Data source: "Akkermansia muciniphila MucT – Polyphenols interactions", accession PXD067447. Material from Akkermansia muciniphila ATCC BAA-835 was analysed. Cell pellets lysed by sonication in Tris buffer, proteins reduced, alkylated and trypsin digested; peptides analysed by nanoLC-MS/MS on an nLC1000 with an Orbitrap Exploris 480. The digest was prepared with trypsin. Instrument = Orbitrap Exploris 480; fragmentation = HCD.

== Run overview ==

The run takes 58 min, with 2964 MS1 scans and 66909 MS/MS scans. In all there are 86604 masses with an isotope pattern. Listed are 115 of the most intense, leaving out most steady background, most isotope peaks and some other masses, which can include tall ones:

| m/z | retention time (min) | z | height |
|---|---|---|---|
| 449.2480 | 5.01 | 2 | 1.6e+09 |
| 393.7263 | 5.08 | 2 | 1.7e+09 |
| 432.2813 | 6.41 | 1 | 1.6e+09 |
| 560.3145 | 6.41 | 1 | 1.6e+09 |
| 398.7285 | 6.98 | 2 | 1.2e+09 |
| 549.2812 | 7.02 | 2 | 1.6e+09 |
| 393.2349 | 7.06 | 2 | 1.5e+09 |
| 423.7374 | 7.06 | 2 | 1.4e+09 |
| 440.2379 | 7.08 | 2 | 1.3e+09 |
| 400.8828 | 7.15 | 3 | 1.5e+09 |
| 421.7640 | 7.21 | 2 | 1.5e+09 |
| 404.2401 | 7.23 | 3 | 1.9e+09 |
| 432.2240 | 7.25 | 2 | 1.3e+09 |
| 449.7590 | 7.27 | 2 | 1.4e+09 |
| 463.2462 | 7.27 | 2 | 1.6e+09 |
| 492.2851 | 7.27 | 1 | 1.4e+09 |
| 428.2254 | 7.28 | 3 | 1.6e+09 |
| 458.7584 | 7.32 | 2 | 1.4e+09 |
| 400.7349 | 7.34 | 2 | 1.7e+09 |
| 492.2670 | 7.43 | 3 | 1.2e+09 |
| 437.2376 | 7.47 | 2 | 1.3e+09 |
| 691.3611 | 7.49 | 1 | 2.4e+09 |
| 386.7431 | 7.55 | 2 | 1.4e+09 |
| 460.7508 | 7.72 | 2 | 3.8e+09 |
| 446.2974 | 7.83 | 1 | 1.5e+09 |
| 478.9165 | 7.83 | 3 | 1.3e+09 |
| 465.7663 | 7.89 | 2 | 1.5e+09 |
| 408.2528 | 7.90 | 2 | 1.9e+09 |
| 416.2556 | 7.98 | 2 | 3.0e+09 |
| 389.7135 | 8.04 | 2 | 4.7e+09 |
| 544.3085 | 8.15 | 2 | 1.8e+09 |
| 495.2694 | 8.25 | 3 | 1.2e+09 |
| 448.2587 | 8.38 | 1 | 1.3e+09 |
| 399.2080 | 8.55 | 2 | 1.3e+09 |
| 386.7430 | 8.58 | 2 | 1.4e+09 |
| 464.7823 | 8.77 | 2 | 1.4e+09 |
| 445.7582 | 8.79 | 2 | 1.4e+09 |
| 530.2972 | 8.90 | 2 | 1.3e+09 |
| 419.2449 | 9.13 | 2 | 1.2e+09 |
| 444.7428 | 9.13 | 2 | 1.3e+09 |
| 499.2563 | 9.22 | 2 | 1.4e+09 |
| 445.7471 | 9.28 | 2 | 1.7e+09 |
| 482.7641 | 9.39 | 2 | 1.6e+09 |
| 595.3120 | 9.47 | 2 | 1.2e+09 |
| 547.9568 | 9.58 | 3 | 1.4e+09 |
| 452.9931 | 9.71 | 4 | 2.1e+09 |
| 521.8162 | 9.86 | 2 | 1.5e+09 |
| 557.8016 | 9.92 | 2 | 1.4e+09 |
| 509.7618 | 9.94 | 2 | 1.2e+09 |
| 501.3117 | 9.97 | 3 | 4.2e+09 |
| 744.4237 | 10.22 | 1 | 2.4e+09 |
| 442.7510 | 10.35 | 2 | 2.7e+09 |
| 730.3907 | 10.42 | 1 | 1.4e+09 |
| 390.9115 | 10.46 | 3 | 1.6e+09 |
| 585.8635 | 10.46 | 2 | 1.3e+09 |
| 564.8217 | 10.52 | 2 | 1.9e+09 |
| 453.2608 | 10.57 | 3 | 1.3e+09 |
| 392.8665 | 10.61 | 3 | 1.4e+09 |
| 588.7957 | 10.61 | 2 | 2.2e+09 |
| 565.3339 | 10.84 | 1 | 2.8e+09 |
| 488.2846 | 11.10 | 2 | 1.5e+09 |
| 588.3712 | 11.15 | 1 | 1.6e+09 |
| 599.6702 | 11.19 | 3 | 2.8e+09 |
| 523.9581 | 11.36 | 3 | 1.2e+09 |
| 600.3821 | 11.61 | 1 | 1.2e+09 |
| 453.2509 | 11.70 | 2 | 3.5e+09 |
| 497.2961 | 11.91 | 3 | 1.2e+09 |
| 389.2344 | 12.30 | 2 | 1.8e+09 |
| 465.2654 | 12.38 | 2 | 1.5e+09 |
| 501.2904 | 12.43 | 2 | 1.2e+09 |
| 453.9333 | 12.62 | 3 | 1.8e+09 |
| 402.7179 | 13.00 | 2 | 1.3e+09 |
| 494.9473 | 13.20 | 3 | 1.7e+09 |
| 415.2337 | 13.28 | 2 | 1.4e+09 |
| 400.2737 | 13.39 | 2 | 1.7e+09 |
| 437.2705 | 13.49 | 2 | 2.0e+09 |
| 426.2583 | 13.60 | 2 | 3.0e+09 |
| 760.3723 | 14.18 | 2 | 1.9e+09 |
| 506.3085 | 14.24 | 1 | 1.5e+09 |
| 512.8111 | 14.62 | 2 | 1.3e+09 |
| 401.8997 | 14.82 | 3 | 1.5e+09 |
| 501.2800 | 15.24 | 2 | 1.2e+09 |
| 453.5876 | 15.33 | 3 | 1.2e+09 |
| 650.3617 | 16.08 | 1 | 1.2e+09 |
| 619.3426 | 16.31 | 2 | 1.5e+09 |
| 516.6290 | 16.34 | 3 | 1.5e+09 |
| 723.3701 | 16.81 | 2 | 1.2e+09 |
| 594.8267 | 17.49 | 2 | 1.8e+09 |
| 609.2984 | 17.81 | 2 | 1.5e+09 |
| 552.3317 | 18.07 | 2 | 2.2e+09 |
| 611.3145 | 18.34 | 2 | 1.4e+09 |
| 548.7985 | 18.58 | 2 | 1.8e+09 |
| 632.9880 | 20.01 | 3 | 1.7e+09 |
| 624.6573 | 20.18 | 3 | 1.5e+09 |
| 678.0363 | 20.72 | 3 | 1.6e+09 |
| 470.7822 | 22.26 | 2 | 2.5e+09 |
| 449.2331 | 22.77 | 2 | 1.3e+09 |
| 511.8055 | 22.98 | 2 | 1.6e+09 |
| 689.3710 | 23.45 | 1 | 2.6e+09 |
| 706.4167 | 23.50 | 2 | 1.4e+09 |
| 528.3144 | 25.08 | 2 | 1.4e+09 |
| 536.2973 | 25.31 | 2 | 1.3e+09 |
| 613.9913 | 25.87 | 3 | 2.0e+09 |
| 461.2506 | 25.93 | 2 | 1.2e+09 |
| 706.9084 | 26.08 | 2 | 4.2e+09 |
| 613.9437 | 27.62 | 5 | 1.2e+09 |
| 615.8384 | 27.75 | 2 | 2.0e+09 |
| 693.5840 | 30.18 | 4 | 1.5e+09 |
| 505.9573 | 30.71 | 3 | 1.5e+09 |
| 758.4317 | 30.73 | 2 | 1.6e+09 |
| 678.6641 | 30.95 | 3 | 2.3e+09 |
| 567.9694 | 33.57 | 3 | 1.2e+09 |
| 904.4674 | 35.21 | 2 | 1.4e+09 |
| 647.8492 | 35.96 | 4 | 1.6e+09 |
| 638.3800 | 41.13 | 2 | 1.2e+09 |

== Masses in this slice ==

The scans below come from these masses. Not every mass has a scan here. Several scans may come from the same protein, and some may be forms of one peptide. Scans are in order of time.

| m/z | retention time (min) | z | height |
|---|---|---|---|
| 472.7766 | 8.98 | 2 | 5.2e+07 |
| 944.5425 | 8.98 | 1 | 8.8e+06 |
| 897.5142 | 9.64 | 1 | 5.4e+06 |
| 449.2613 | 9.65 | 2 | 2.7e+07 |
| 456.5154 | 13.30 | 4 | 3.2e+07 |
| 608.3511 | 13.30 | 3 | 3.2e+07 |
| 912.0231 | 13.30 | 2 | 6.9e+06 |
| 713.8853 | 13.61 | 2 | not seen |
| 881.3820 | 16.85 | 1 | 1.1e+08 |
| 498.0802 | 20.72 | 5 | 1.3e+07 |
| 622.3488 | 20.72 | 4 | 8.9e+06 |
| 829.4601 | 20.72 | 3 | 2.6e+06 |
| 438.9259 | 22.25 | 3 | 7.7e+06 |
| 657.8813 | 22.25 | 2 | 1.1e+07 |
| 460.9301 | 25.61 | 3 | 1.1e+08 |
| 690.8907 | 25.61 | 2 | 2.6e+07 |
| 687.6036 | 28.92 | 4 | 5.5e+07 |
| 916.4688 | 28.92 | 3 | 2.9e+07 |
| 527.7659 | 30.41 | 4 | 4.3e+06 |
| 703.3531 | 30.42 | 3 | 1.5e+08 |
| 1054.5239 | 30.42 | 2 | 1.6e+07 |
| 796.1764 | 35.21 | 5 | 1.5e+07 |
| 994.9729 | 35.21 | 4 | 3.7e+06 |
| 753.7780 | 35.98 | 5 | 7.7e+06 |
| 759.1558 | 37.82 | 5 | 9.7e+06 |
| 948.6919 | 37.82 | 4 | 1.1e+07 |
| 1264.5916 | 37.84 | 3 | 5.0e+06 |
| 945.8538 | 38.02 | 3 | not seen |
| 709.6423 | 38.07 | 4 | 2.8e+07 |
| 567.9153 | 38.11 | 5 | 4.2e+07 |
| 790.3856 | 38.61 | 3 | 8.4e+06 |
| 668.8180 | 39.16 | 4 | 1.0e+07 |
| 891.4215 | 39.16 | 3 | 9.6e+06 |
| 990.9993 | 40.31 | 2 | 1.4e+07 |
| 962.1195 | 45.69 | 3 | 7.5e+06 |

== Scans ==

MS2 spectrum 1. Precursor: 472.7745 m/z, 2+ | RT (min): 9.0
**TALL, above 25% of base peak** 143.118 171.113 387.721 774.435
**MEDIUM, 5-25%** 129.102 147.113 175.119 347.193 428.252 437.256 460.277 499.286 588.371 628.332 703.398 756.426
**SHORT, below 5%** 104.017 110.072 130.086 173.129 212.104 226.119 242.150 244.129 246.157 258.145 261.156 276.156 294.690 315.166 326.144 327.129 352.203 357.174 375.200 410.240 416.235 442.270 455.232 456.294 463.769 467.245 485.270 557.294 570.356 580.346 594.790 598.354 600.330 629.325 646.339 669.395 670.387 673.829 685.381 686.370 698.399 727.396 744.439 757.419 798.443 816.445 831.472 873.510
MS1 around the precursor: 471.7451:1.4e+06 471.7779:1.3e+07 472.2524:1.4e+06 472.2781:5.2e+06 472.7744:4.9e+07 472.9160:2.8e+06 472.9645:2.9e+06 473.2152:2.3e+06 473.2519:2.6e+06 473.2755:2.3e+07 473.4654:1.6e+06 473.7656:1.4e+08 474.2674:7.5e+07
Best hit: AVADKLAEK
Estimated confidence: 0.99
From: Peptidase M16 domain protein (Amuc_0576, B2UPD6)
Annotation: y1 = 147.113; y2 = 276.156; y3 = 347.193; y4 = 460.277; y5 = 588.371; y5(2+) = 294.690; y6 = 703.398; y6(2+) = 352.203; y7 = 774.435; y7(2+) = 387.721; y8 = 873.510; y8(2+) = 437.256; b2 = 171.113; b3 = 242.150; b4 = 357.174; b5 = 485.270; b6 = 598.354; b7 = 669.395; b8 = 798.443; y1-H2O = 129.102; y1-NH3 = 130.086; y2-H2O = 258.145; y4-H2O = 442.270; y5-H2O = 570.356; y6-H2O = 685.381; y6-NH3 = 686.370; y7-H2O = 756.426; y8-H2O(2+) = 428.252; b6-H2O = 580.346; a2 = 143.118; p-H2O(2+) = 463.769; internal DK = 244.129; internal ADK = 315.166

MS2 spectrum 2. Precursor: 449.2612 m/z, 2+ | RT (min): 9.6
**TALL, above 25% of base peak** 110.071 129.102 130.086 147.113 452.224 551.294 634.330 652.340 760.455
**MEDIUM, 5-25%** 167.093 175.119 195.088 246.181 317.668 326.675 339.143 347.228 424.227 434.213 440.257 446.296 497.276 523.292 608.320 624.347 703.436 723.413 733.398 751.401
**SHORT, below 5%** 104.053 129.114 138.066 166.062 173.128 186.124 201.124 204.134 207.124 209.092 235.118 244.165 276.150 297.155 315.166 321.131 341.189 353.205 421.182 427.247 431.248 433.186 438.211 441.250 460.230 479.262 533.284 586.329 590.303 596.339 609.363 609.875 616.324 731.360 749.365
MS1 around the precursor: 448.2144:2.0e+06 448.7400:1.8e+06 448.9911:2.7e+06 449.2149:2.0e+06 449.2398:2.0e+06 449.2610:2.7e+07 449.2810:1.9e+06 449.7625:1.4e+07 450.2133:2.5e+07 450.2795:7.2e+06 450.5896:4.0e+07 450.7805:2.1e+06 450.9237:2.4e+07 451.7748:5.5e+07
Best hit: HGGSIVTVK
Estimated confidence: 0.99
From: Peptidase M16 domain protein (Amuc_0576, B2UPD6)
Annotation: y1 = 147.113; y2 = 246.181; y3 = 347.228; y4 = 446.296; y7 = 703.436; y8 = 760.455; b2 = 195.088; b4 = 339.143; b5 = 452.224; b6 = 551.294; b6(2+) = 276.150; b7 = 652.340; b7(2+) = 326.675; y1-H2O = 129.102; y1-NH3 = 130.086; b4-H2O = 321.131; b5-H2O = 434.213; b6-H2O = 533.284; b7-H2O = 634.330; b7-H2O(2+) = 317.668; b8-H2O = 733.398; a2 = 167.093; a5 = 424.227; a7 = 624.347; p-H2O(2+) = 440.257; internal SI-CO = 173.128; internal SI = 201.124; internal GGSI = 315.166; immonium H = 110.071

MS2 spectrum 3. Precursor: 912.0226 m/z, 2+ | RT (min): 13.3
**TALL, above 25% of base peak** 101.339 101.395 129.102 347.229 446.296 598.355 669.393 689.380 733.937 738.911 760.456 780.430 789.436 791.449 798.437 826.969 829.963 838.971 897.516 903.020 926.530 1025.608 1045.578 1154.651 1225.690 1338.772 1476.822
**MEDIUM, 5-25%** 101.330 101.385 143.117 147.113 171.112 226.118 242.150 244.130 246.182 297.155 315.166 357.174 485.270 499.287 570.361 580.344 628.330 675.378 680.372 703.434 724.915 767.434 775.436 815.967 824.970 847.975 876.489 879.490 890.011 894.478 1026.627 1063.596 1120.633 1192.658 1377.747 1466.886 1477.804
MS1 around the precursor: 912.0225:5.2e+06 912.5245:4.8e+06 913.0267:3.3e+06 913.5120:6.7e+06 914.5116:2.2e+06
Against scan 1, the neutral mass is about 878.50 Da heavier. The peaks in common include scan 1's b2, b3, b4, b5, b6, b7, b8 and y1. Shifted by that mass, divided by the ion's charge: scan 1's y2 to 1154.651 (y11 here), y3 to 1225.690 (y12 here), y4 to 1338.772 (y13 here), y5(2+) to 733.937 (y14(2+) here), y6(2+) to 791.449 (y15(2+) here).
Best hit: AVADKLAEKHGGSIVTVK
Estimated confidence: 0.99
From: Peptidase M16 domain protein (Amuc_0576, B2UPD6)
Annotation: y1 = 147.113; y2 = 246.182; y3 = 347.229; y4 = 446.296; y7 = 703.434; y8 = 760.456; y9 = 897.516; y10 = 1025.608; y11 = 1154.651; y12 = 1225.690; y13 = 1338.772; y14(2+) = 733.937; y15(2+) = 791.449; y16(2+) = 826.969; b2 = 171.112; b3 = 242.150; b4 = 357.174; b5 = 485.270; b6 = 598.355; b7 = 669.393; b8 = 798.437; b9 = 926.530; b10 = 1063.596; b14 = 1377.747; b14(2+) = 689.380; b15 = 1476.822; b15(2+) = 738.911; b16(2+) = 789.436; b17(2+) = 838.971; y1-H2O = 129.102; b6-H2O = 580.344; b8-H2O = 780.430; b10-H2O = 1045.578; b14-H2O(2+) = 680.372; b17-H2O(2+) = 829.963; a2 = 143.117; a6 = 570.361; p-H2O(2+) = 903.020; internal DK = 244.130; internal ADK = 315.166

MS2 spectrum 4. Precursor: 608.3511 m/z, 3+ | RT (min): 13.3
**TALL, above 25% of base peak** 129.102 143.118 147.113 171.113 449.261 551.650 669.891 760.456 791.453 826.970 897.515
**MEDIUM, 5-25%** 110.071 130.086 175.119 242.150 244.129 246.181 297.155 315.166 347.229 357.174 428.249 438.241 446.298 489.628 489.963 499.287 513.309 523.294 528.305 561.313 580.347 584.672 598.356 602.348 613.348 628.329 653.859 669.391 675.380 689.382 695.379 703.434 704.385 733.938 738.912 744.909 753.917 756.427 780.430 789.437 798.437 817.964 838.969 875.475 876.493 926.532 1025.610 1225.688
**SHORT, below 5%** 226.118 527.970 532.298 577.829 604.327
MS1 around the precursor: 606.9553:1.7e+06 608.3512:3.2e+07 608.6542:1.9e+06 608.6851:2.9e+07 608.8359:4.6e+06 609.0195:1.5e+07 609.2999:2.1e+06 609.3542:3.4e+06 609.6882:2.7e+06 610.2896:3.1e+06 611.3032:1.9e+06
Same neutral mass as scan 3, at another charge and at about the same time. Recurring here: scan 3's y7, y8, y9, y10, y12, y14(2+), y15(2+) and y16(2+).
Best hit: AVADKLAEKHGGSIVTVK
Estimated confidence: 0.99
From: Peptidase M16 domain protein (Amuc_0576, B2UPD6)
Annotation: y1 = 147.113; y2 = 246.181; y3 = 347.229; y4 = 446.298; y7 = 703.434; y8 = 760.456; y9 = 897.515; y9(2+) = 449.261; y10 = 1025.610; y10(2+) = 513.309; y11(2+) = 577.829; y12 = 1225.688; y12(2+) = 613.348; y13(2+) = 669.891; y14(2+) = 733.938; y15(2+) = 791.453; y15(3+) = 527.970; y16(2+) = 826.970; y16(3+) = 551.650; y17(3+) = 584.672; b2 = 171.113; b3 = 242.150; b4 = 357.174; b6 = 598.356; b7 = 669.391; b8 = 798.437; b9 = 926.532; b10(2+) = 532.298; b14(2+) = 689.382; b15(2+) = 738.912; b16(2+) = 789.437; b17(2+) = 838.969; y1-H2O = 129.102; y1-NH3 = 130.086; y16-H2O(2+) = 817.964; b6-H2O = 580.347; b8-H2O = 780.430; b10-H2O(2+) = 523.294; a2 = 143.118; p-H2O(3+) = 602.348; internal DK = 244.129; internal ADK = 315.166; internal ADKL = 428.249; immonium H = 110.071; y15(3+) iso1 = 528.305

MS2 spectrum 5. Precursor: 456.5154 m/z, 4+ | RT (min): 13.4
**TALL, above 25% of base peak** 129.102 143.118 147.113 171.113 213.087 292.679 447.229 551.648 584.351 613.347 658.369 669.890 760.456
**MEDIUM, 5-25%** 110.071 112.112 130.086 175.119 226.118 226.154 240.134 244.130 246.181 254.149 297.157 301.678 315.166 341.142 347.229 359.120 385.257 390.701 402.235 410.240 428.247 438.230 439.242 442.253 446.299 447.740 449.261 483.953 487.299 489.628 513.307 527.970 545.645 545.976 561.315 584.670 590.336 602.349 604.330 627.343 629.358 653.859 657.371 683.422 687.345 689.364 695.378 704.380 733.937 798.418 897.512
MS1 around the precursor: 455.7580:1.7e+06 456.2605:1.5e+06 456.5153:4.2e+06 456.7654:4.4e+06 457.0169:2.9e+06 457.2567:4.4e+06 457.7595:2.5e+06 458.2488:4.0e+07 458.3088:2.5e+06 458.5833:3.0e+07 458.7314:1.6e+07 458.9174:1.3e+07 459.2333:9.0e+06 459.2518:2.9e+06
Same neutral mass as scan 4, in a different charge state and at about the same time. Shared peaks include scan 4's y9(2+), y10(2+), y12(2+), y13(2+), y14(2+), y15(3+), y16(3+) and y17(3+).
Best hit: AVADKLAEKHGGSIVTVK
Estimated confidence: 0.99
From: Peptidase M16 domain protein (Amuc_0576, B2UPD6)
Annotation: y1 = 147.113; y2 = 246.181; y3 = 347.229; y4 = 446.299; y8 = 760.456; y9 = 897.512; y9(2+) = 449.261; y10(2+) = 513.307; y12(2+) = 613.347; y13(2+) = 669.890; y14(2+) = 733.937; y14(3+) = 489.628; y15(3+) = 527.970; y16(3+) = 551.648; y17(3+) = 584.670; b2 = 171.113; y1-H2O = 129.102; y1-NH3 = 130.086; a2 = 143.118; internal DK = 244.130; internal ADK = 315.166; internal ADKL = 428.247; immonium H = 110.071

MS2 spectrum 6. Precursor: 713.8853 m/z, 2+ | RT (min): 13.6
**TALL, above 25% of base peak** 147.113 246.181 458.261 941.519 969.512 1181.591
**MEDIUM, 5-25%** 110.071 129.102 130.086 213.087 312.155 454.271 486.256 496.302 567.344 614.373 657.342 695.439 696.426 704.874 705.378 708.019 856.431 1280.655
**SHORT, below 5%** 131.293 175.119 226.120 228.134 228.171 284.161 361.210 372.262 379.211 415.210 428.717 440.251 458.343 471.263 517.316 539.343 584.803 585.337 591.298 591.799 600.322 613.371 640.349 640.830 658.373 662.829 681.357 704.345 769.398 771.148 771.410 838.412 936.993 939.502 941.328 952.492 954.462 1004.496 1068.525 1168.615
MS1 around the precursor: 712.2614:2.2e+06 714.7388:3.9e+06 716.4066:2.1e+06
Best hit: LNQQRESIPDVK
Estimated confidence: 0.99
From: Peptidase M16 domain protein (Amuc_0576, B2UPD6)
Annotation: y1 = 147.113; y2 = 246.181; y3 = 361.210; y4 = 458.261; y6 = 658.373; y10(2+) = 600.322; y11(2+) = 657.342; b2 = 228.134; b5 = 640.349; b6 = 769.398; b7 = 856.431; b7(2+) = 428.717; b8 = 969.512; b10 = 1181.591; b10(2+) = 591.298; b11 = 1280.655; b11(2+) = 640.830; y1-H2O = 129.102; y1-NH3 = 130.086; y2-H2O = 228.171; y4-H2O = 440.251; b7-H2O = 838.412; b8-NH3 = 952.492; a8 = 941.519; p-H2O(2+) = 704.874; p-NH3(2+) = 705.378; internal PD = 213.087; internal PDV = 312.155; b10(2+) iso1 = 591.799

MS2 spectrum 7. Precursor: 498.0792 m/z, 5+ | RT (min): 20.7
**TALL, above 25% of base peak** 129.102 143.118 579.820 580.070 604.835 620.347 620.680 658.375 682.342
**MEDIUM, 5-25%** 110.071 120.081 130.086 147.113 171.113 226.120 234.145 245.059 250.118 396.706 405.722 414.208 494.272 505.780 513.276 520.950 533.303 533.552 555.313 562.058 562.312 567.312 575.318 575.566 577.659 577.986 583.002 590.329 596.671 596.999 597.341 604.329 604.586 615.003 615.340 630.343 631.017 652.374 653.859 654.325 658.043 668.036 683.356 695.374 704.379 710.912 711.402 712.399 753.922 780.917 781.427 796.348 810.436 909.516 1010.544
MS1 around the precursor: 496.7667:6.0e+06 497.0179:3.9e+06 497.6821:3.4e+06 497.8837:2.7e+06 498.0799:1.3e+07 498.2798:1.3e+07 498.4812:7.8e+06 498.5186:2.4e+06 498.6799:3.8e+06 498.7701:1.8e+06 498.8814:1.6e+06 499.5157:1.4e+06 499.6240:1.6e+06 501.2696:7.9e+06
Against scan 5, this peptide measures about 663.33 Da heavier. Shared peaks include scan 5's b2 and y1. Moved by the same mass, divided by the ion's charge: that scan's y3 to 1010.544 (y9 here), y9(2+) to 780.917 (y15(2+) here).
Best hit: AVADKLAEKHGGSIVTVKDSVFSK
Estimated confidence: 0.99
From: Peptidase M16 domain protein (Amuc_0576, B2UPD6)
Annotation: y1 = 147.113; y2 = 234.145; y5 = 567.312; y6 = 682.342; y7 = 810.436; y7(2+) = 405.722; y9 = 1010.544; y9(2+) = 505.780; y10(2+) = 555.313; y14(2+) = 712.399; y15(2+) = 780.917; y15(3+) = 520.950; y18(3+) = 630.343; y19(3+) = 668.036; b2 = 171.113; y1-H2O = 129.102; y1-NH3 = 130.086; b7-NH3 = 652.374; a2 = 143.118; immonium H = 110.071; immonium F = 120.081

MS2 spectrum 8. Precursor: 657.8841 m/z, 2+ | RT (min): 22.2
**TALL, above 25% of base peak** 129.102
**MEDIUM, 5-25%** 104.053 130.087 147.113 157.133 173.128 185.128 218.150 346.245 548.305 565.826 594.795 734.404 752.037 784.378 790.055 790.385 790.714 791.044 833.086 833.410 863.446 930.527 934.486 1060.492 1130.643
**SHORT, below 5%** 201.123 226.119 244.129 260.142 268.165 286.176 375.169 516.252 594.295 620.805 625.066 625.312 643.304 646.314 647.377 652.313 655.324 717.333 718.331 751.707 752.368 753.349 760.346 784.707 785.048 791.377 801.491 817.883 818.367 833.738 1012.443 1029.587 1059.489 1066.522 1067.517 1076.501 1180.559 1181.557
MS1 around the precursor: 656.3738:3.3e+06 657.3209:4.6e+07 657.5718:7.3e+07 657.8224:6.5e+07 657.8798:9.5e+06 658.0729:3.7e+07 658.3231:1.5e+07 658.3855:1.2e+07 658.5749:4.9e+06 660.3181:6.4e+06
Best hit: AITVEEVNKLAK
Estimated confidence: 0.98
From: Peptidase M16 domain protein (Amuc_0576, B2UPD6)
Annotation: y1 = 147.113; y2 = 218.150; y7 = 801.491; y8 = 930.527; y9 = 1029.587; y10 = 1130.643; y10(2+) = 565.826; b2 = 185.128; b3 = 286.176; y1-H2O = 129.102; y1-NH3 = 130.087; y2-NH3 = 201.123; b3-H2O = 268.165; b6-H2O = 625.312; a2 = 157.133

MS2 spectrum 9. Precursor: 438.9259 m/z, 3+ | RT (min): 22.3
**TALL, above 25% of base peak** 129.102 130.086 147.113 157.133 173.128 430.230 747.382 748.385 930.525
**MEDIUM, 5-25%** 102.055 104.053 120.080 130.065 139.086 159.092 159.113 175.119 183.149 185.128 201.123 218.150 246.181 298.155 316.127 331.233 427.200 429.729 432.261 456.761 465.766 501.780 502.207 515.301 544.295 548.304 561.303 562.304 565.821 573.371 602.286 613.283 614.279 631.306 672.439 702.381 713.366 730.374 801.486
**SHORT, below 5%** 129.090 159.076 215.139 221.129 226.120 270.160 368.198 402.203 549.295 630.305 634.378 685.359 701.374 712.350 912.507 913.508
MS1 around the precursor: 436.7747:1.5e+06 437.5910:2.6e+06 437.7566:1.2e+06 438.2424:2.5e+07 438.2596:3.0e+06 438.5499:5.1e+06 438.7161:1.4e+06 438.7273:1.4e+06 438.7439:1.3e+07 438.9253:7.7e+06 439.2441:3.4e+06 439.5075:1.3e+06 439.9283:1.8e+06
The same neutral mass as scan 8, at another charge and at about the same time. Recurring here: scan 8's b2, y1, y2, y7, y8 and y10(2+).
Best hit: AITVEEVNKLAK
Estimated confidence: 0.99
From: Peptidase M16 domain protein (Amuc_0576, B2UPD6)
Annotation: y1 = 147.113; y2 = 218.150; y3 = 331.233; y5 = 573.371; y6 = 672.439; y7 = 801.486; y8 = 930.525; y8(2+) = 465.766; y9(2+) = 515.301; y10(2+) = 565.821; b2 = 185.128; y1-H2O = 129.102; y1-NH3 = 130.086; y2-NH3 = 201.123; y8-H2O = 912.507; y8-H2O(2+) = 456.761; a2 = 157.133; immonium E = 102.055

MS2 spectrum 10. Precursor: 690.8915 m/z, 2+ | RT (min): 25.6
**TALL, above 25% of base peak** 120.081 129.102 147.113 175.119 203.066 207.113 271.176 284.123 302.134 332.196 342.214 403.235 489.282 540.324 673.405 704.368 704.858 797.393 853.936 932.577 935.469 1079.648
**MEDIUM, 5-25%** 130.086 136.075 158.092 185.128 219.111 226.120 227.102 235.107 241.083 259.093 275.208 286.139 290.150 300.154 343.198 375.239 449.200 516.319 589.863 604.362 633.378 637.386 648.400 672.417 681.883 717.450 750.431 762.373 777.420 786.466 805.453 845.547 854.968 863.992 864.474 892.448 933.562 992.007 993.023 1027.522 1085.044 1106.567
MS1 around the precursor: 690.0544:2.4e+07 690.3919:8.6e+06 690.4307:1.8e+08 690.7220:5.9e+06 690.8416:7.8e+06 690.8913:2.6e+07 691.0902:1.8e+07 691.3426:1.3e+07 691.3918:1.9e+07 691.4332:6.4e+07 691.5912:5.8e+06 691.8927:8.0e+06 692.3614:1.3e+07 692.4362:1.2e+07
Best hit: DSVFSKLDTLKK
Estimated confidence: 0.99
From: Peptidase M16 domain protein (Amuc_0576, B2UPD6)
Annotation: y1 = 147.113; y2 = 275.208; y5 = 604.362; y6 = 717.450; y7 = 845.547; y8 = 932.577; y9 = 1079.648; y9(2+) = 540.324; y10(2+) = 589.863; y11(2+) = 633.378; b2 = 203.066; b3 = 302.134; b4 = 449.200; b7 = 777.420; b8 = 892.448; b10 = 1106.567; y1-H2O = 129.102; y1-NH3 = 130.086; b3-H2O = 284.123; p-H2O(2+) = 681.883; immonium F = 120.081

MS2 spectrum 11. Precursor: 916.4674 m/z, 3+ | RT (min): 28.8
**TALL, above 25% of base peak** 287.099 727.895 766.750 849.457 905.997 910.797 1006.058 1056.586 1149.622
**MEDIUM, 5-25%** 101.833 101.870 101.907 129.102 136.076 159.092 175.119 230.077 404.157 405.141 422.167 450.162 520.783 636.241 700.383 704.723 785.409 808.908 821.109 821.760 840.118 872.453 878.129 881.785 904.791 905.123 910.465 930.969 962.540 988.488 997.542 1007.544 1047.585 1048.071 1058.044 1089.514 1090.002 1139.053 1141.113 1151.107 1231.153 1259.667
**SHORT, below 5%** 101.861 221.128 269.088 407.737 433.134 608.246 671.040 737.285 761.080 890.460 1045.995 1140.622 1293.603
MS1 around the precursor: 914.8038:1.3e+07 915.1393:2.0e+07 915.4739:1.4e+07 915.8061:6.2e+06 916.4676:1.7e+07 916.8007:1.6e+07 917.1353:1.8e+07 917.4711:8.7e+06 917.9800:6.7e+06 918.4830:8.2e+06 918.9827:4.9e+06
Best hit: DNGYWTSLLKDSQAKPERLNQQR
Estimated confidence: 0.99
From: Peptidase M16 domain protein (Amuc_0576, B2UPD6)
Annotation: y1 = 175.119; y6(2+) = 407.737; y8(2+) = 520.783; y12(2+) = 727.895; y13(2+) = 785.409; y14(2+) = 849.457; y15(2+) = 905.997; y16(2+) = 962.540; y17(2+) = 1006.058; y18(2+) = 1056.586; y19(2+) = 1149.622; y20(2+) = 1231.153; y20(3+) = 821.109; y21(2+) = 1259.667; y22(3+) = 878.129; b2 = 230.077; b3 = 287.099; b4 = 450.162; b5 = 636.241; b6 = 737.285; b11 = 1293.603; y17-NH3(2+) = 997.542; y18-NH3(2+) = 1048.071; y19-H2O(2+) = 1140.622; y19-NH3(2+) = 1141.113; b3-H2O = 269.088; b4-NH3 = 433.134; a4 = 422.167; a5 = 608.246; p-H2O(3+) = 910.465; p-NH3(3+) = 910.797; immonium Y = 136.076; immonium W = 159.092

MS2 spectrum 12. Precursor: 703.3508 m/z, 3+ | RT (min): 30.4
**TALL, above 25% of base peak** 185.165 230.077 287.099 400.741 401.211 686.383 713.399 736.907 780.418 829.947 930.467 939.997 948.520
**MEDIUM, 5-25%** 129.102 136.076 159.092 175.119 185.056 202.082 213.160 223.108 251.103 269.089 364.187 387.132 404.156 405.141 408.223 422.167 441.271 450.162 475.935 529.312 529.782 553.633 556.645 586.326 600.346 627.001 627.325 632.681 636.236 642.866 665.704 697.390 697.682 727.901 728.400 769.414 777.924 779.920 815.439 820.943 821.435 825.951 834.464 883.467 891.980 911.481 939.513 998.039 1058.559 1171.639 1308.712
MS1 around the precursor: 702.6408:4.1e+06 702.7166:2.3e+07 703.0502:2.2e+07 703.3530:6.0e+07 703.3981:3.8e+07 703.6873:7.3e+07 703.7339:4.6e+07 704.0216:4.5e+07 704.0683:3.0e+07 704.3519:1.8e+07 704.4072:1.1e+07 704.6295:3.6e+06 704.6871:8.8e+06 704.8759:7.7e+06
Compared with scan 11, the neutral mass is about 639.35 Da lighter. The peaks in common include scan 11's b2, b3, b4, b5 and y1. Shifted by that mass, divided by the ion's charge: that scan's y12(2+) to 408.223 (y7(2+) here), y14(2+) to 529.782 (y9(2+) here), y15(2+) to 586.326 (y10(2+) here), y16(2+) to 642.866 (y11(2+) here), y17(2+) to 686.383 (y12(2+) here).
Best hit: DNGYWTSLLKDSQAKPER
Estimated confidence: 0.99
From: Peptidase M16 domain protein (Amuc_0576, B2UPD6)
Annotation: y1 = 175.119; y3 = 401.211; y4 = 529.312; y5 = 600.346; y6 = 728.400; y7 = 815.439; y7(2+) = 408.223; y8 = 930.467; y9 = 1058.559; y9(2+) = 529.782; y10 = 1171.639; y10(2+) = 586.326; y11(2+) = 642.866; y12(2+) = 686.383; y13(2+) = 736.907; y14(2+) = 829.947; y15(2+) = 911.481; y16(2+) = 939.997; b2 = 230.077; b3 = 287.099; b4 = 450.162; b5 = 636.236; y13-H2O(2+) = 727.901; y14-H2O(2+) = 820.943; y14-NH3(2+) = 821.435; b3-H2O = 269.089; a2 = 202.082; a4 = 422.167; p-NH3(3+) = 697.682; immonium Y = 136.076; immonium W = 159.092

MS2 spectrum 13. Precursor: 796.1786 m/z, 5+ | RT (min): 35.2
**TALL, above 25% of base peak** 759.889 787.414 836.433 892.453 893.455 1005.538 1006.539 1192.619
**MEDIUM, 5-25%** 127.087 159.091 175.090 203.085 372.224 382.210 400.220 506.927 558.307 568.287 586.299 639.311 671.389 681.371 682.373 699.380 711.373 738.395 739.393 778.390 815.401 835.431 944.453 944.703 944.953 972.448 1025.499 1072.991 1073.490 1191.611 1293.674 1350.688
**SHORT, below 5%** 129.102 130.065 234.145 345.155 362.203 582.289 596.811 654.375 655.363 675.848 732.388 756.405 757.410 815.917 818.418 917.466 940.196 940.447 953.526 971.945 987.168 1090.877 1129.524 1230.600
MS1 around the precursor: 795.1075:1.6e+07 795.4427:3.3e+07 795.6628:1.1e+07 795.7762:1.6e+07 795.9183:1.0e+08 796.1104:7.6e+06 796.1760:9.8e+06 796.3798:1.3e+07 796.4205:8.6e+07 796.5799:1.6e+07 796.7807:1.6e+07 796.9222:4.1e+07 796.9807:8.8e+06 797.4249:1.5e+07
Best hit: AMGTTNVDSSRFKDSMSITDWQPFQYLEQHGSKGK
Estimated confidence: 0.60
From: Peptidase M16 domain protein (Amuc_0576, B2UPD6), if the peptide is right
Annotation: y12(2+) = 711.373; y13(2+) = 759.889; y13(3+) = 506.927; b2 = 203.085; b20(2+) = 1072.991; y1-H2O = 129.102; y7-H2O(2+) = 362.203; y14-NH3(2+) = 815.401; a2 = 175.090; immonium W = 159.091; b20(2+) iso1 = 1073.490
Likely interfering peptide: AGIGTWLGPVGGYGASK [z=2] - y2 = 234.145; b5 = 400.220; y6 = 582.289; b6 = 586.299; y7 = 639.311; b7 = 699.380; b8 = 756.405; y9 = 835.431; y10 = 892.453; y11 = 1005.538; y12 = 1191.611

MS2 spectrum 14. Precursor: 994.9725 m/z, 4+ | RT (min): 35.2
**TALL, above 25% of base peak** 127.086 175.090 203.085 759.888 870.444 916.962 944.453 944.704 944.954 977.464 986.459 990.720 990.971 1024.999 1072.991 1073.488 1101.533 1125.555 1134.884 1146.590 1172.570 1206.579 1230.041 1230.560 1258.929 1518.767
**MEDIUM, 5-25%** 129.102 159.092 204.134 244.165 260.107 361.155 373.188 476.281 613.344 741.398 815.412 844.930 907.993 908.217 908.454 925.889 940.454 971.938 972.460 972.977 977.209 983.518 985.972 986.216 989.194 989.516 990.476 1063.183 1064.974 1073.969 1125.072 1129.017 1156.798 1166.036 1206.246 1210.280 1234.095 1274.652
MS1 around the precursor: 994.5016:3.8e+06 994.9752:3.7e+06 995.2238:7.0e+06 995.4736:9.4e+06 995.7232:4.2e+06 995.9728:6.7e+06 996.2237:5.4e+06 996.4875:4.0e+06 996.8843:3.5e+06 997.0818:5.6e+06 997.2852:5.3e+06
Best hit: AMGTTNVDSSRFKDSMSITDWQPFQYLEQHGSKGK
Estimated confidence: 0.99
From: Peptidase M16 domain protein (Amuc_0576, B2UPD6)
Annotation: y2 = 204.134; y5 = 476.281; y6 = 613.344; y7 = 741.398; y8 = 870.444; y9 = 983.518; y10 = 1146.590; y11 = 1274.652; y13 = 1518.767; y13(2+) = 759.888; y15(2+) = 916.962; y17(2+) = 1024.999; y19(2+) = 1125.072; y21(2+) = 1234.095; y27(3+) = 1063.183; y28(3+) = 1101.533; y30(3+) = 1172.570; y31(3+) = 1206.246; y33(3+) = 1258.929; y33(4+) = 944.453; y34(4+) = 977.209; b2 = 203.085; b3 = 260.107; b4 = 361.155; b20(2+) = 1072.991; b21(2+) = 1166.036; b22(2+) = 1230.041; y1-H2O = 129.102; y14-NH3(2+) = 815.412; y15-NH3(2+) = 908.454; a2 = 175.090; p-H2O(4+) = 990.476; p-NH3(4+) = 990.720; internal QPF = 373.188; immonium W = 159.092; y33(4+) iso1 = 944.704; y33(4+) iso2 = 944.954; y34(4+) iso1 = 977.464; p-NH3(4+) iso1 = 990.971; b20(2+) iso1 = 1073.488; y31(3+) iso1 = 1206.579

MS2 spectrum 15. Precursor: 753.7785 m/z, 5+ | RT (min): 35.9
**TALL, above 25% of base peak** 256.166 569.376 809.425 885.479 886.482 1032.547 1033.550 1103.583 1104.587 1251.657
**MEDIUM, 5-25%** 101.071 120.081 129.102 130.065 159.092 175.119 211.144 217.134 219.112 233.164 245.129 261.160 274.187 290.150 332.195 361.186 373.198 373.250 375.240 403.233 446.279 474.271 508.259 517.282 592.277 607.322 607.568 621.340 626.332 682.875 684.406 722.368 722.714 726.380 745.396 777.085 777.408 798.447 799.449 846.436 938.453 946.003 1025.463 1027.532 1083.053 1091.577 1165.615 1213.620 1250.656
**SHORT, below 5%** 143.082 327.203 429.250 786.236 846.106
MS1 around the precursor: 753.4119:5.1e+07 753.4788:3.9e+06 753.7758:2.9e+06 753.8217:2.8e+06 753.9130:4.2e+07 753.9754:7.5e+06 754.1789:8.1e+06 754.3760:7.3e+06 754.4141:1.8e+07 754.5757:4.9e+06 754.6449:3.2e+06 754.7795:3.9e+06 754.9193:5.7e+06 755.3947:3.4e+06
Best hit: FKDSMSITDWQPFQYLEQHGSKGKVTPAFYTK
Estimated confidence: 0.60
From: Peptidase M16 domain protein (Amuc_0576, B2UPD6), if the peptide is right
Annotation: y6 = 726.380; y17(2+) = 946.003; y18(2+) = 1027.532; y19(2+) = 1091.577; y20(3+) = 777.085; y21(2+) = 1213.620; y21(3+) = 809.425; b9 = 1025.463; y1-H2O = 129.102; y19-NH3(2+) = 1083.053; immonium Q = 101.071; immonium F = 120.081; immonium W = 159.092
Likely interfering peptide: AAIFAFSNDPVVVR [z=2] - b2 = 143.082; y1 = 175.119; b3 = 256.166; y2 = 274.187; b4 = 403.233; b5 = 474.271; y5 = 569.376; b6 = 621.340; y6 = 684.406; y7 = 798.447; y8 = 885.479; y9 = 1032.547; y10 = 1103.583; y11 = 1250.656

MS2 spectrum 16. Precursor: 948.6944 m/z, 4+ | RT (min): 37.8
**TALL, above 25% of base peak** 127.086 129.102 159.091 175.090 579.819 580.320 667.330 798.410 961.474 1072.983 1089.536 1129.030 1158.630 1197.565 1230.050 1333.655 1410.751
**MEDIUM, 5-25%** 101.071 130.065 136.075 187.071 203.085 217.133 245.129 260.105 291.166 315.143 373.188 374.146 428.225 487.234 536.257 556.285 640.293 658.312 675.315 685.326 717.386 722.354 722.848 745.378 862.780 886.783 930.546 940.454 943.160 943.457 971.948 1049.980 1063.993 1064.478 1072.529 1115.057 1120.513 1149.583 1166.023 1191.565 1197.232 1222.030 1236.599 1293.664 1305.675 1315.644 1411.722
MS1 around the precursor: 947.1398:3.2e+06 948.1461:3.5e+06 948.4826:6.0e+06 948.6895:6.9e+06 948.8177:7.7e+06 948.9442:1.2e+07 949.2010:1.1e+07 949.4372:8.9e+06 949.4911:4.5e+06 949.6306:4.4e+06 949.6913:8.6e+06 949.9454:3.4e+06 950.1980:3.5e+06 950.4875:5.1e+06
Compared with scan 14, the neutral mass is about 185.11 Da lighter. Recurring here: scan 14's b2, b3, b20(2+), b21(2+) and b22(2+). Shifted by that mass: scan 14's y5 to 291.166 (y3 here), y6 to 428.225 (y4 here), y7 to 556.285 (y5 here), y8 to 685.326 (y6 here), y9 to 798.410 (y7 here).
Best hit: AMGTTNVDSSRFKDSMSITDWQPFQYLEQHGSK
Estimated confidence: 0.99
From: Peptidase M16 domain protein (Amuc_0576, B2UPD6)
Annotation: y3 = 291.166; y4 = 428.225; y5 = 556.285; y6 = 685.326; y7 = 798.410; y8 = 961.474; y9 = 1089.536; y10 = 1236.599; y11 = 1333.655; y11(2+) = 667.330; y23(3+) = 943.457; y31(3+) = 1197.232; b2 = 203.085; b3 = 260.105; b7 = 675.315; b11 = 1120.513; b20(2+) = 1072.983; b21(2+) = 1166.023; b22(2+) = 1230.050; y1-H2O = 129.102; y11-H2O = 1315.644; y12-H2O(2+) = 722.354; y12-NH3(2+) = 722.848; b20-NH3(2+) = 1064.478; a2 = 175.090; internal PF-CO = 217.133; internal PF = 245.129; internal WQ = 315.143; internal QPF = 373.188; immonium Q = 101.071; immonium Y = 136.075; immonium W = 159.091; y31(3+) iso1 = 1197.565

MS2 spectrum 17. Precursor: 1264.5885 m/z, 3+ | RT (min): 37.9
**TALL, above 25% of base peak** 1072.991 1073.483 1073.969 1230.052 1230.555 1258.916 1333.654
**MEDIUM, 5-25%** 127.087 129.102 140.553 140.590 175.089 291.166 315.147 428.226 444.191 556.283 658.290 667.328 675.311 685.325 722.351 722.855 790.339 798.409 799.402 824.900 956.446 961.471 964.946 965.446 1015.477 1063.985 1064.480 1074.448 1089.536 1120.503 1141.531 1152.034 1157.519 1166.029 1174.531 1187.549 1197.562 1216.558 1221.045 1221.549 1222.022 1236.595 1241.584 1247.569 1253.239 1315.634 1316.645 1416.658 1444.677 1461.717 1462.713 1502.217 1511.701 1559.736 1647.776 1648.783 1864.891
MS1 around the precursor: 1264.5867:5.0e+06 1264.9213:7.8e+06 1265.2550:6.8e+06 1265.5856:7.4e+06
The same neutral mass as scan 16, at another charge and at about the same time. Shared peaks include that scan's y5, y6, y7, y8, y9, y10, y11 and y11(2+).
Best hit: AMGTTNVDSSRFKDSMSITDWQPFQYLEQHGSK
Estimated confidence: 0.99
From: Peptidase M16 domain protein (Amuc_0576, B2UPD6)
Annotation: y3 = 291.166; y4 = 428.226; y5 = 556.283; y6 = 685.325; y7 = 798.409; y8 = 961.471; y9 = 1089.536; y10 = 1236.595; y11 = 1333.654; y11(2+) = 667.328; y12 = 1461.717; y13 = 1647.776; y19(2+) = 1141.531; b7 = 675.311; b8 = 790.339; b11 = 1120.503; b18(2+) = 964.946; b19(2+) = 1015.477; b20(2+) = 1072.991; b21(2+) = 1166.029; b22(2+) = 1230.052; y1-H2O = 129.102; y11-H2O = 1315.634; y12-NH3 = 1444.677; y12-H2O(2+) = 722.351; b5-H2O = 444.191; b7-NH3 = 658.290; b20-H2O(2+) = 1063.985; b21-NH3(2+) = 1157.519; b22-H2O(2+) = 1221.045; b22-NH3(2+) = 1221.549; a2 = 175.089; p-NH3(3+) = 1258.916; internal WQ = 315.147; b18(2+) iso1 = 965.446; b20-H2O(2+) iso1 = 1064.480; b22(2+) iso1 = 1230.555; y11-H2O iso1 = 1316.645; y12 iso1 = 1462.713; y13 iso1 = 1648.783

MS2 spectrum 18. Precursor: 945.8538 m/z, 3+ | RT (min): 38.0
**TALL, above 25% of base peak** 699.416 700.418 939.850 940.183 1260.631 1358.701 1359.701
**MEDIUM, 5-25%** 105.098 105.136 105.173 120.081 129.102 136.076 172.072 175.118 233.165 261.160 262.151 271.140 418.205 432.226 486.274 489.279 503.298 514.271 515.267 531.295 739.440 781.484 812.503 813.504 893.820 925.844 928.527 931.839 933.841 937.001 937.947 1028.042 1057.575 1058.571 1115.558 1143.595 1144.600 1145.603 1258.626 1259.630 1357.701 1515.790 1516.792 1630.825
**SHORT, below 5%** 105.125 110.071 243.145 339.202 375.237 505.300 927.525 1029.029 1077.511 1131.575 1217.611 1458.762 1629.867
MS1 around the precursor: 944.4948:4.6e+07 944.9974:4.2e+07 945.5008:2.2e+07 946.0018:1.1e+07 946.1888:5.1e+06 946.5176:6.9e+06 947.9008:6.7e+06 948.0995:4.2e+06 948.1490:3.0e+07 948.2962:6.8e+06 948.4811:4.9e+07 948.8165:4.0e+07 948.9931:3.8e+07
Best hit: FMAVVARPEEIDRVLVNDLHRLSR
Estimated confidence: 0.60
From: Peptidase M16 domain protein (Amuc_0576, B2UPD6), if the peptide is right
Annotation: y1 = 175.118; y2 = 262.151; y3 = 375.237; y6 = 781.484; y12(2+) = 739.440; b12 = 1358.701; b18(2+) = 1028.042; b20-NH3(2+) = 1144.600; p-H2O(3+) = 939.850; p-NH3(3+) = 940.183; immonium H = 110.071; immonium F = 120.081
Likely interfering peptide: FLNGVVDSEDLPLNISR [z=2] - b2 = 261.160; b4 = 432.226; y4 = 489.279; b5 = 531.295; y6 = 699.416; y7 = 812.503; y8 = 927.525; y11 = 1258.626; y12 = 1357.701

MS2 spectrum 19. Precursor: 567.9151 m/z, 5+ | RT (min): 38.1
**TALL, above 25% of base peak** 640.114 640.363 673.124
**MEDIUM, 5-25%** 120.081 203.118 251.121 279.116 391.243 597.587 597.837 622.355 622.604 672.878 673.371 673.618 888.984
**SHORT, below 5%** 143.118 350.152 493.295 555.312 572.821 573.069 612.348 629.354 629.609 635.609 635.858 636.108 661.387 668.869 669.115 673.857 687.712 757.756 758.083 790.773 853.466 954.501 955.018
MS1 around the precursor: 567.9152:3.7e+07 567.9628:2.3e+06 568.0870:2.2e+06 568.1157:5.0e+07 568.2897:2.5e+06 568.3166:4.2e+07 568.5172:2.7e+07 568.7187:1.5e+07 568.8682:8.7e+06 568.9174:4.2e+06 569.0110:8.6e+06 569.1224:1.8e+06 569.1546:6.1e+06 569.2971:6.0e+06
Best hit: FMAVVARPEEIDRVLVNDLHRLSR
Estimated confidence: 0.90
From: Peptidase M16 domain protein (Amuc_0576, B2UPD6)
Annotation: y6(2+) = 391.243; y9(2+) = 555.312; y11(2+) = 661.387; y12(3+) = 493.295; y15(3+) = 612.348; y17(3+) = 687.712; b2 = 279.116; b3 = 350.152; a2 = 251.121; immonium F = 120.081

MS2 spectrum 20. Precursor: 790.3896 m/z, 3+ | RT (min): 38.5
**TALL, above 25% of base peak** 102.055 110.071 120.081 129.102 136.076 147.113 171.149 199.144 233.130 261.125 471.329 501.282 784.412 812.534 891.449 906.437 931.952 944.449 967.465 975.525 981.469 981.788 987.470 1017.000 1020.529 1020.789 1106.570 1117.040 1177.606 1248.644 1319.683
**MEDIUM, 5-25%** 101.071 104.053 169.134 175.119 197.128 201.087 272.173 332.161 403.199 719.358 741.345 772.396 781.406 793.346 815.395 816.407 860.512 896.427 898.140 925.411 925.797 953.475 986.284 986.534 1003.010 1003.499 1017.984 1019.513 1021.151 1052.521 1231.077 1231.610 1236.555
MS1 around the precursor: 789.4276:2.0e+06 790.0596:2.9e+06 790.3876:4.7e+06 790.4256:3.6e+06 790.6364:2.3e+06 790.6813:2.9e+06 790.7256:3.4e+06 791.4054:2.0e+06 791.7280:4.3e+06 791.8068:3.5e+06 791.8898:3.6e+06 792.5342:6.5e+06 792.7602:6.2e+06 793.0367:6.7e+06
Best hit: DSGKNGYAIIISEETASMPAWK picked at isotope +1
Estimated confidence: 0.90
From: Peptidase M16 domain protein (Amuc_0576, B2UPD6)
Annotation: y1 = 147.113; y4 = 501.282; y6 = 719.358; y8 = 891.449; y11 = 1236.555; b8 = 793.346; b9 = 906.437; b10 = 1019.513; y1-H2O = 129.102; b16-H2O(2+) = 816.407; immonium E = 102.055; immonium M = 104.053; immonium Y = 136.076

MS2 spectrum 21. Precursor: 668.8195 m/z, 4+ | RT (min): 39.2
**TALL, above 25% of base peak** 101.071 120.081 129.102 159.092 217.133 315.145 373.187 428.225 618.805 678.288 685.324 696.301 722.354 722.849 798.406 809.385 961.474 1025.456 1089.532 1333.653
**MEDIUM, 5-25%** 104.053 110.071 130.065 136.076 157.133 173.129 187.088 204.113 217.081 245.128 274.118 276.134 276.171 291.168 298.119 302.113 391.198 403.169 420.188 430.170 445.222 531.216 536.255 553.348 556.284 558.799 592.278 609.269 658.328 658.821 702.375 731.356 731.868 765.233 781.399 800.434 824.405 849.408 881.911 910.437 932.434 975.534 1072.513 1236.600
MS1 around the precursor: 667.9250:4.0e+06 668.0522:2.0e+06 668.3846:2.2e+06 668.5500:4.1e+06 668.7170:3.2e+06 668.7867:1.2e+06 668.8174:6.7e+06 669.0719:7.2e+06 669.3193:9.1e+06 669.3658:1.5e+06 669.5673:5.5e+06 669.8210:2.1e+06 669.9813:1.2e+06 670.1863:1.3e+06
Against scan 17, this peptide measures about 1119.49 Da lighter. Recurring here: scan 17's y4, y5, y6, y7, y8, y9, y10 and y11.
Best hit: FKDSMSITDWQPFQYLEQHGSK
Estimated confidence: 0.99
From: Peptidase M16 domain protein (Amuc_0576, B2UPD6)
Annotation: y3 = 291.168; y4 = 428.225; y5 = 556.284; y6 = 685.324; y7 = 798.406; y8 = 961.474; y9 = 1089.532; y10 = 1236.600; y10(2+) = 618.805; y11 = 1333.653; y11(3+) = 445.222; y12(2+) = 731.356; y13(2+) = 824.405; y14(2+) = 881.911; y15(2+) = 932.434; b2 = 276.171; b3 = 391.198; b5 = 609.269; b6 = 696.301; b7 = 809.385; b8 = 910.437; b9 = 1025.456; y1-H2O = 129.102; y9-NH3 = 1072.513; y11-H2O(2+) = 658.328; y11-NH3(2+) = 658.821; y12-H2O(2+) = 722.354; y12-NH3(2+) = 722.849; b3-H2O = 373.187; b6-H2O = 678.288; internal TD = 217.081; internal PF-CO = 217.133; internal PF = 245.128; internal DW-CO = 274.118; internal FQ = 276.134; internal DW = 302.113; internal WQ = 315.145; internal DWQ = 430.170; internal TDWQ = 531.216; immonium Q = 101.071; immonium M = 104.053; immonium H = 110.071; immonium F = 120.081; immonium Y = 136.076; immonium W = 159.092

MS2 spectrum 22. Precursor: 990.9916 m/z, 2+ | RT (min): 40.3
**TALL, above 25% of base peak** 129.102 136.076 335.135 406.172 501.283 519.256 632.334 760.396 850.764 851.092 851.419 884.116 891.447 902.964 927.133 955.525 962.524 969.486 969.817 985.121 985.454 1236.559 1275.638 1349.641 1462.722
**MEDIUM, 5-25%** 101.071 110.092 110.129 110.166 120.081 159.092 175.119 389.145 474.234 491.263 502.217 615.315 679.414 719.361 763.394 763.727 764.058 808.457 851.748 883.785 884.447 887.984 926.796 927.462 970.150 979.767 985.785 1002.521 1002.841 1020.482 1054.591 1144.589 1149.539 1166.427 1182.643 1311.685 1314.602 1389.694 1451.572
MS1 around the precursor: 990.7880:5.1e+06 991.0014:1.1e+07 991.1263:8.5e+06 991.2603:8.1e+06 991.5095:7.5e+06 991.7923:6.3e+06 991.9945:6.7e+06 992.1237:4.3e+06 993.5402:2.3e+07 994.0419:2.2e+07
Best hit: NGYAIIISEETASMPAWK
Estimated confidence: 0.99
From: Peptidase M16 domain protein (Amuc_0576, B2UPD6)
Annotation: y4 = 501.283; y6 = 719.361; y8 = 891.447; y9 = 1020.482; y11 = 1236.559; y13 = 1462.722; b3 = 335.135; b4 = 406.172; b5 = 519.256; b6 = 632.334; y1-H2O = 129.102; b4-NH3 = 389.145; b6-NH3 = 615.315; a5 = 491.263; immonium Y = 136.076; immonium W = 159.092

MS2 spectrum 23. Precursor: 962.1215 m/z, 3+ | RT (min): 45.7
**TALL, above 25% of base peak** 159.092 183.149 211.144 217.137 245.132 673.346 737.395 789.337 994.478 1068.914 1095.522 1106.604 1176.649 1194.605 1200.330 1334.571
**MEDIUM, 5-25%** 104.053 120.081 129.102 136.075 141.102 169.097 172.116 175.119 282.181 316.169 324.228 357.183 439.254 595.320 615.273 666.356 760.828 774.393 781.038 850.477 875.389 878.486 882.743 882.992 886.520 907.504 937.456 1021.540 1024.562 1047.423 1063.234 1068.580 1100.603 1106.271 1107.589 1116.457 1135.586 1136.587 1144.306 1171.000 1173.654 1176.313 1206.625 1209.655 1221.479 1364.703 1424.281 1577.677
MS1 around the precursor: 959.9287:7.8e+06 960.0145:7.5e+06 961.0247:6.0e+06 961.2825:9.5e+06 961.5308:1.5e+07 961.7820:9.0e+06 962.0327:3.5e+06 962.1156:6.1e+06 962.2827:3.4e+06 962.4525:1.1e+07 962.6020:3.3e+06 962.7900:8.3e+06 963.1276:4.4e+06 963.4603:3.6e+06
Best hit: RLDDDPYGDC(pam)IWGIVTGYTPQAAMR
Estimated confidence: 0.75
From: Peptidase M16 domain protein (Amuc_0576, B2UPD6), if the peptide is right
Annotation: y1 = 175.119; y6 = 673.346; y7 = 774.393; y8 = 937.456; y9 = 994.478; y10 = 1095.522; y13 = 1364.703; b5 = 615.273; b7 = 875.389; b10 = 1221.479; b11 = 1334.571; b12(2+) = 760.828; b13 = 1577.677; b13(2+) = 789.337; immonium M = 104.053; immonium Y = 136.075; immonium W = 159.092

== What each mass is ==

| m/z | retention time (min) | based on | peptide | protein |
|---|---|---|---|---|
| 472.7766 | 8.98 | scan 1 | AVADKLAEK | Peptidase M16 domain protein (B2UPD6) |
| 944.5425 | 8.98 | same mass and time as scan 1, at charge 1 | AVADKLAEK | Peptidase M16 domain protein (B2UPD6) |
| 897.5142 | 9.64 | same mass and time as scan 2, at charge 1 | HGGSIVTVK | Peptidase M16 domain protein (B2UPD6) |
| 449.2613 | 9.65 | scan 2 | HGGSIVTVK | Peptidase M16 domain protein (B2UPD6) |
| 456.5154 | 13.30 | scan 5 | AVADKLAEKHGGSIVTVK | Peptidase M16 domain protein (B2UPD6) |
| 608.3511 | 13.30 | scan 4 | AVADKLAEKHGGSIVTVK | Peptidase M16 domain protein (B2UPD6) |
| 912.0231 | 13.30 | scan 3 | AVADKLAEKHGGSIVTVK | Peptidase M16 domain protein (B2UPD6) |
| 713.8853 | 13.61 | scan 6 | LNQQRESIPDVK | Peptidase M16 domain protein (B2UPD6) |
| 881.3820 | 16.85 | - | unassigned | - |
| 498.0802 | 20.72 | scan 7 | AVADKLAEKHGGSIVTVKDSVFSK | Peptidase M16 domain protein (B2UPD6) |
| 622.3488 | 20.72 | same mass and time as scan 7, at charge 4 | AVADKLAEKHGGSIVTVKDSVFSK | Peptidase M16 domain protein (B2UPD6) |
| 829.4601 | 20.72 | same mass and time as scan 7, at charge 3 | AVADKLAEKHGGSIVTVKDSVFSK | Peptidase M16 domain protein (B2UPD6) |
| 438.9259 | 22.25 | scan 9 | AITVEEVNKLAK | Peptidase M16 domain protein (B2UPD6) |
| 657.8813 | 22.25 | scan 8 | AITVEEVNKLAK | Peptidase M16 domain protein (B2UPD6) |
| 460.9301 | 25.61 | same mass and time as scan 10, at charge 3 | DSVFSKLDTLKK | Peptidase M16 domain protein (B2UPD6) |
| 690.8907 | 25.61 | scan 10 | DSVFSKLDTLKK | Peptidase M16 domain protein (B2UPD6) |
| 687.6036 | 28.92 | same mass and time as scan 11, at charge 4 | DNGYWTSLLKDSQAKPERLNQQR | Peptidase M16 domain protein (B2UPD6) |
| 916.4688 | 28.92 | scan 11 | DNGYWTSLLKDSQAKPERLNQQR | Peptidase M16 domain protein (B2UPD6) |
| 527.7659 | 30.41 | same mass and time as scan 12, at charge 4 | DNGYWTSLLKDSQAKPER | Peptidase M16 domain protein (B2UPD6) |
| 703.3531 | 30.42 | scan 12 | DNGYWTSLLKDSQAKPER | Peptidase M16 domain protein (B2UPD6) |
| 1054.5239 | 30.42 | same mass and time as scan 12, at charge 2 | DNGYWTSLLKDSQAKPER | Peptidase M16 domain protein (B2UPD6) |
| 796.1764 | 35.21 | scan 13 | AMGTTNVDSSRFKDSMSITDWQPFQYLEQHGSKGK (uncertain) | Peptidase M16 domain protein (B2UPD6), if the peptide is right |
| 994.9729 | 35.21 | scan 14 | AMGTTNVDSSRFKDSMSITDWQPFQYLEQHGSKGK | Peptidase M16 domain protein (B2UPD6) |
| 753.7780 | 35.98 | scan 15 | FKDSMSITDWQPFQYLEQHGSKGKVTPAFYTK (uncertain) | Peptidase M16 domain protein (B2UPD6), if the peptide is right |
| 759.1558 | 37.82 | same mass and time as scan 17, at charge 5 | AMGTTNVDSSRFKDSMSITDWQPFQYLEQHGSK | Peptidase M16 domain protein (B2UPD6) |
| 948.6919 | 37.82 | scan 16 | AMGTTNVDSSRFKDSMSITDWQPFQYLEQHGSK | Peptidase M16 domain protein (B2UPD6) |
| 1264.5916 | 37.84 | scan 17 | AMGTTNVDSSRFKDSMSITDWQPFQYLEQHGSK | Peptidase M16 domain protein (B2UPD6) |
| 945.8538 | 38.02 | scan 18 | FMAVVARPEEIDRVLVNDLHRLSR (uncertain) | Peptidase M16 domain protein (B2UPD6), if the peptide is right |
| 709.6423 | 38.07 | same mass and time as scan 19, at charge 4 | FMAVVARPEEIDRVLVNDLHRLSR | Peptidase M16 domain protein (B2UPD6) |
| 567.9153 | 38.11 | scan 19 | FMAVVARPEEIDRVLVNDLHRLSR | Peptidase M16 domain protein (B2UPD6) |
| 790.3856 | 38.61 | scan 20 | DSGKNGYAIIISEETASMPAWK picked at isotope +1 | Peptidase M16 domain protein (B2UPD6) |
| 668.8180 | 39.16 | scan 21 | FKDSMSITDWQPFQYLEQHGSK | Peptidase M16 domain protein (B2UPD6) |
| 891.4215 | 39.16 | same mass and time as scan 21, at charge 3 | FKDSMSITDWQPFQYLEQHGSK | Peptidase M16 domain protein (B2UPD6) |
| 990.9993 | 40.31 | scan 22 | NGYAIIISEETASMPAWK | Peptidase M16 domain protein (B2UPD6) |
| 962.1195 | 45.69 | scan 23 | RLDDDPYGDC(pam)IWGIVTGYTPQAAMR (uncertain) | Peptidase M16 domain protein (B2UPD6), if the peptide is right |

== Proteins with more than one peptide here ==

- Scans 1, 2, 3, 4, 5, 6, 7, 8, 9, 10, 11, 12, 14, 16, 17, 19, 20, 21 and 22: 15 peptides of Peptidase M16 domain protein (Amuc_0576, B2UPD6). These scans cover residues 853-894, 951-1002, 1007-1030 and 1068-1102 of its 1442 residues. Scans 13, 15, 18 and 23 may belong here too.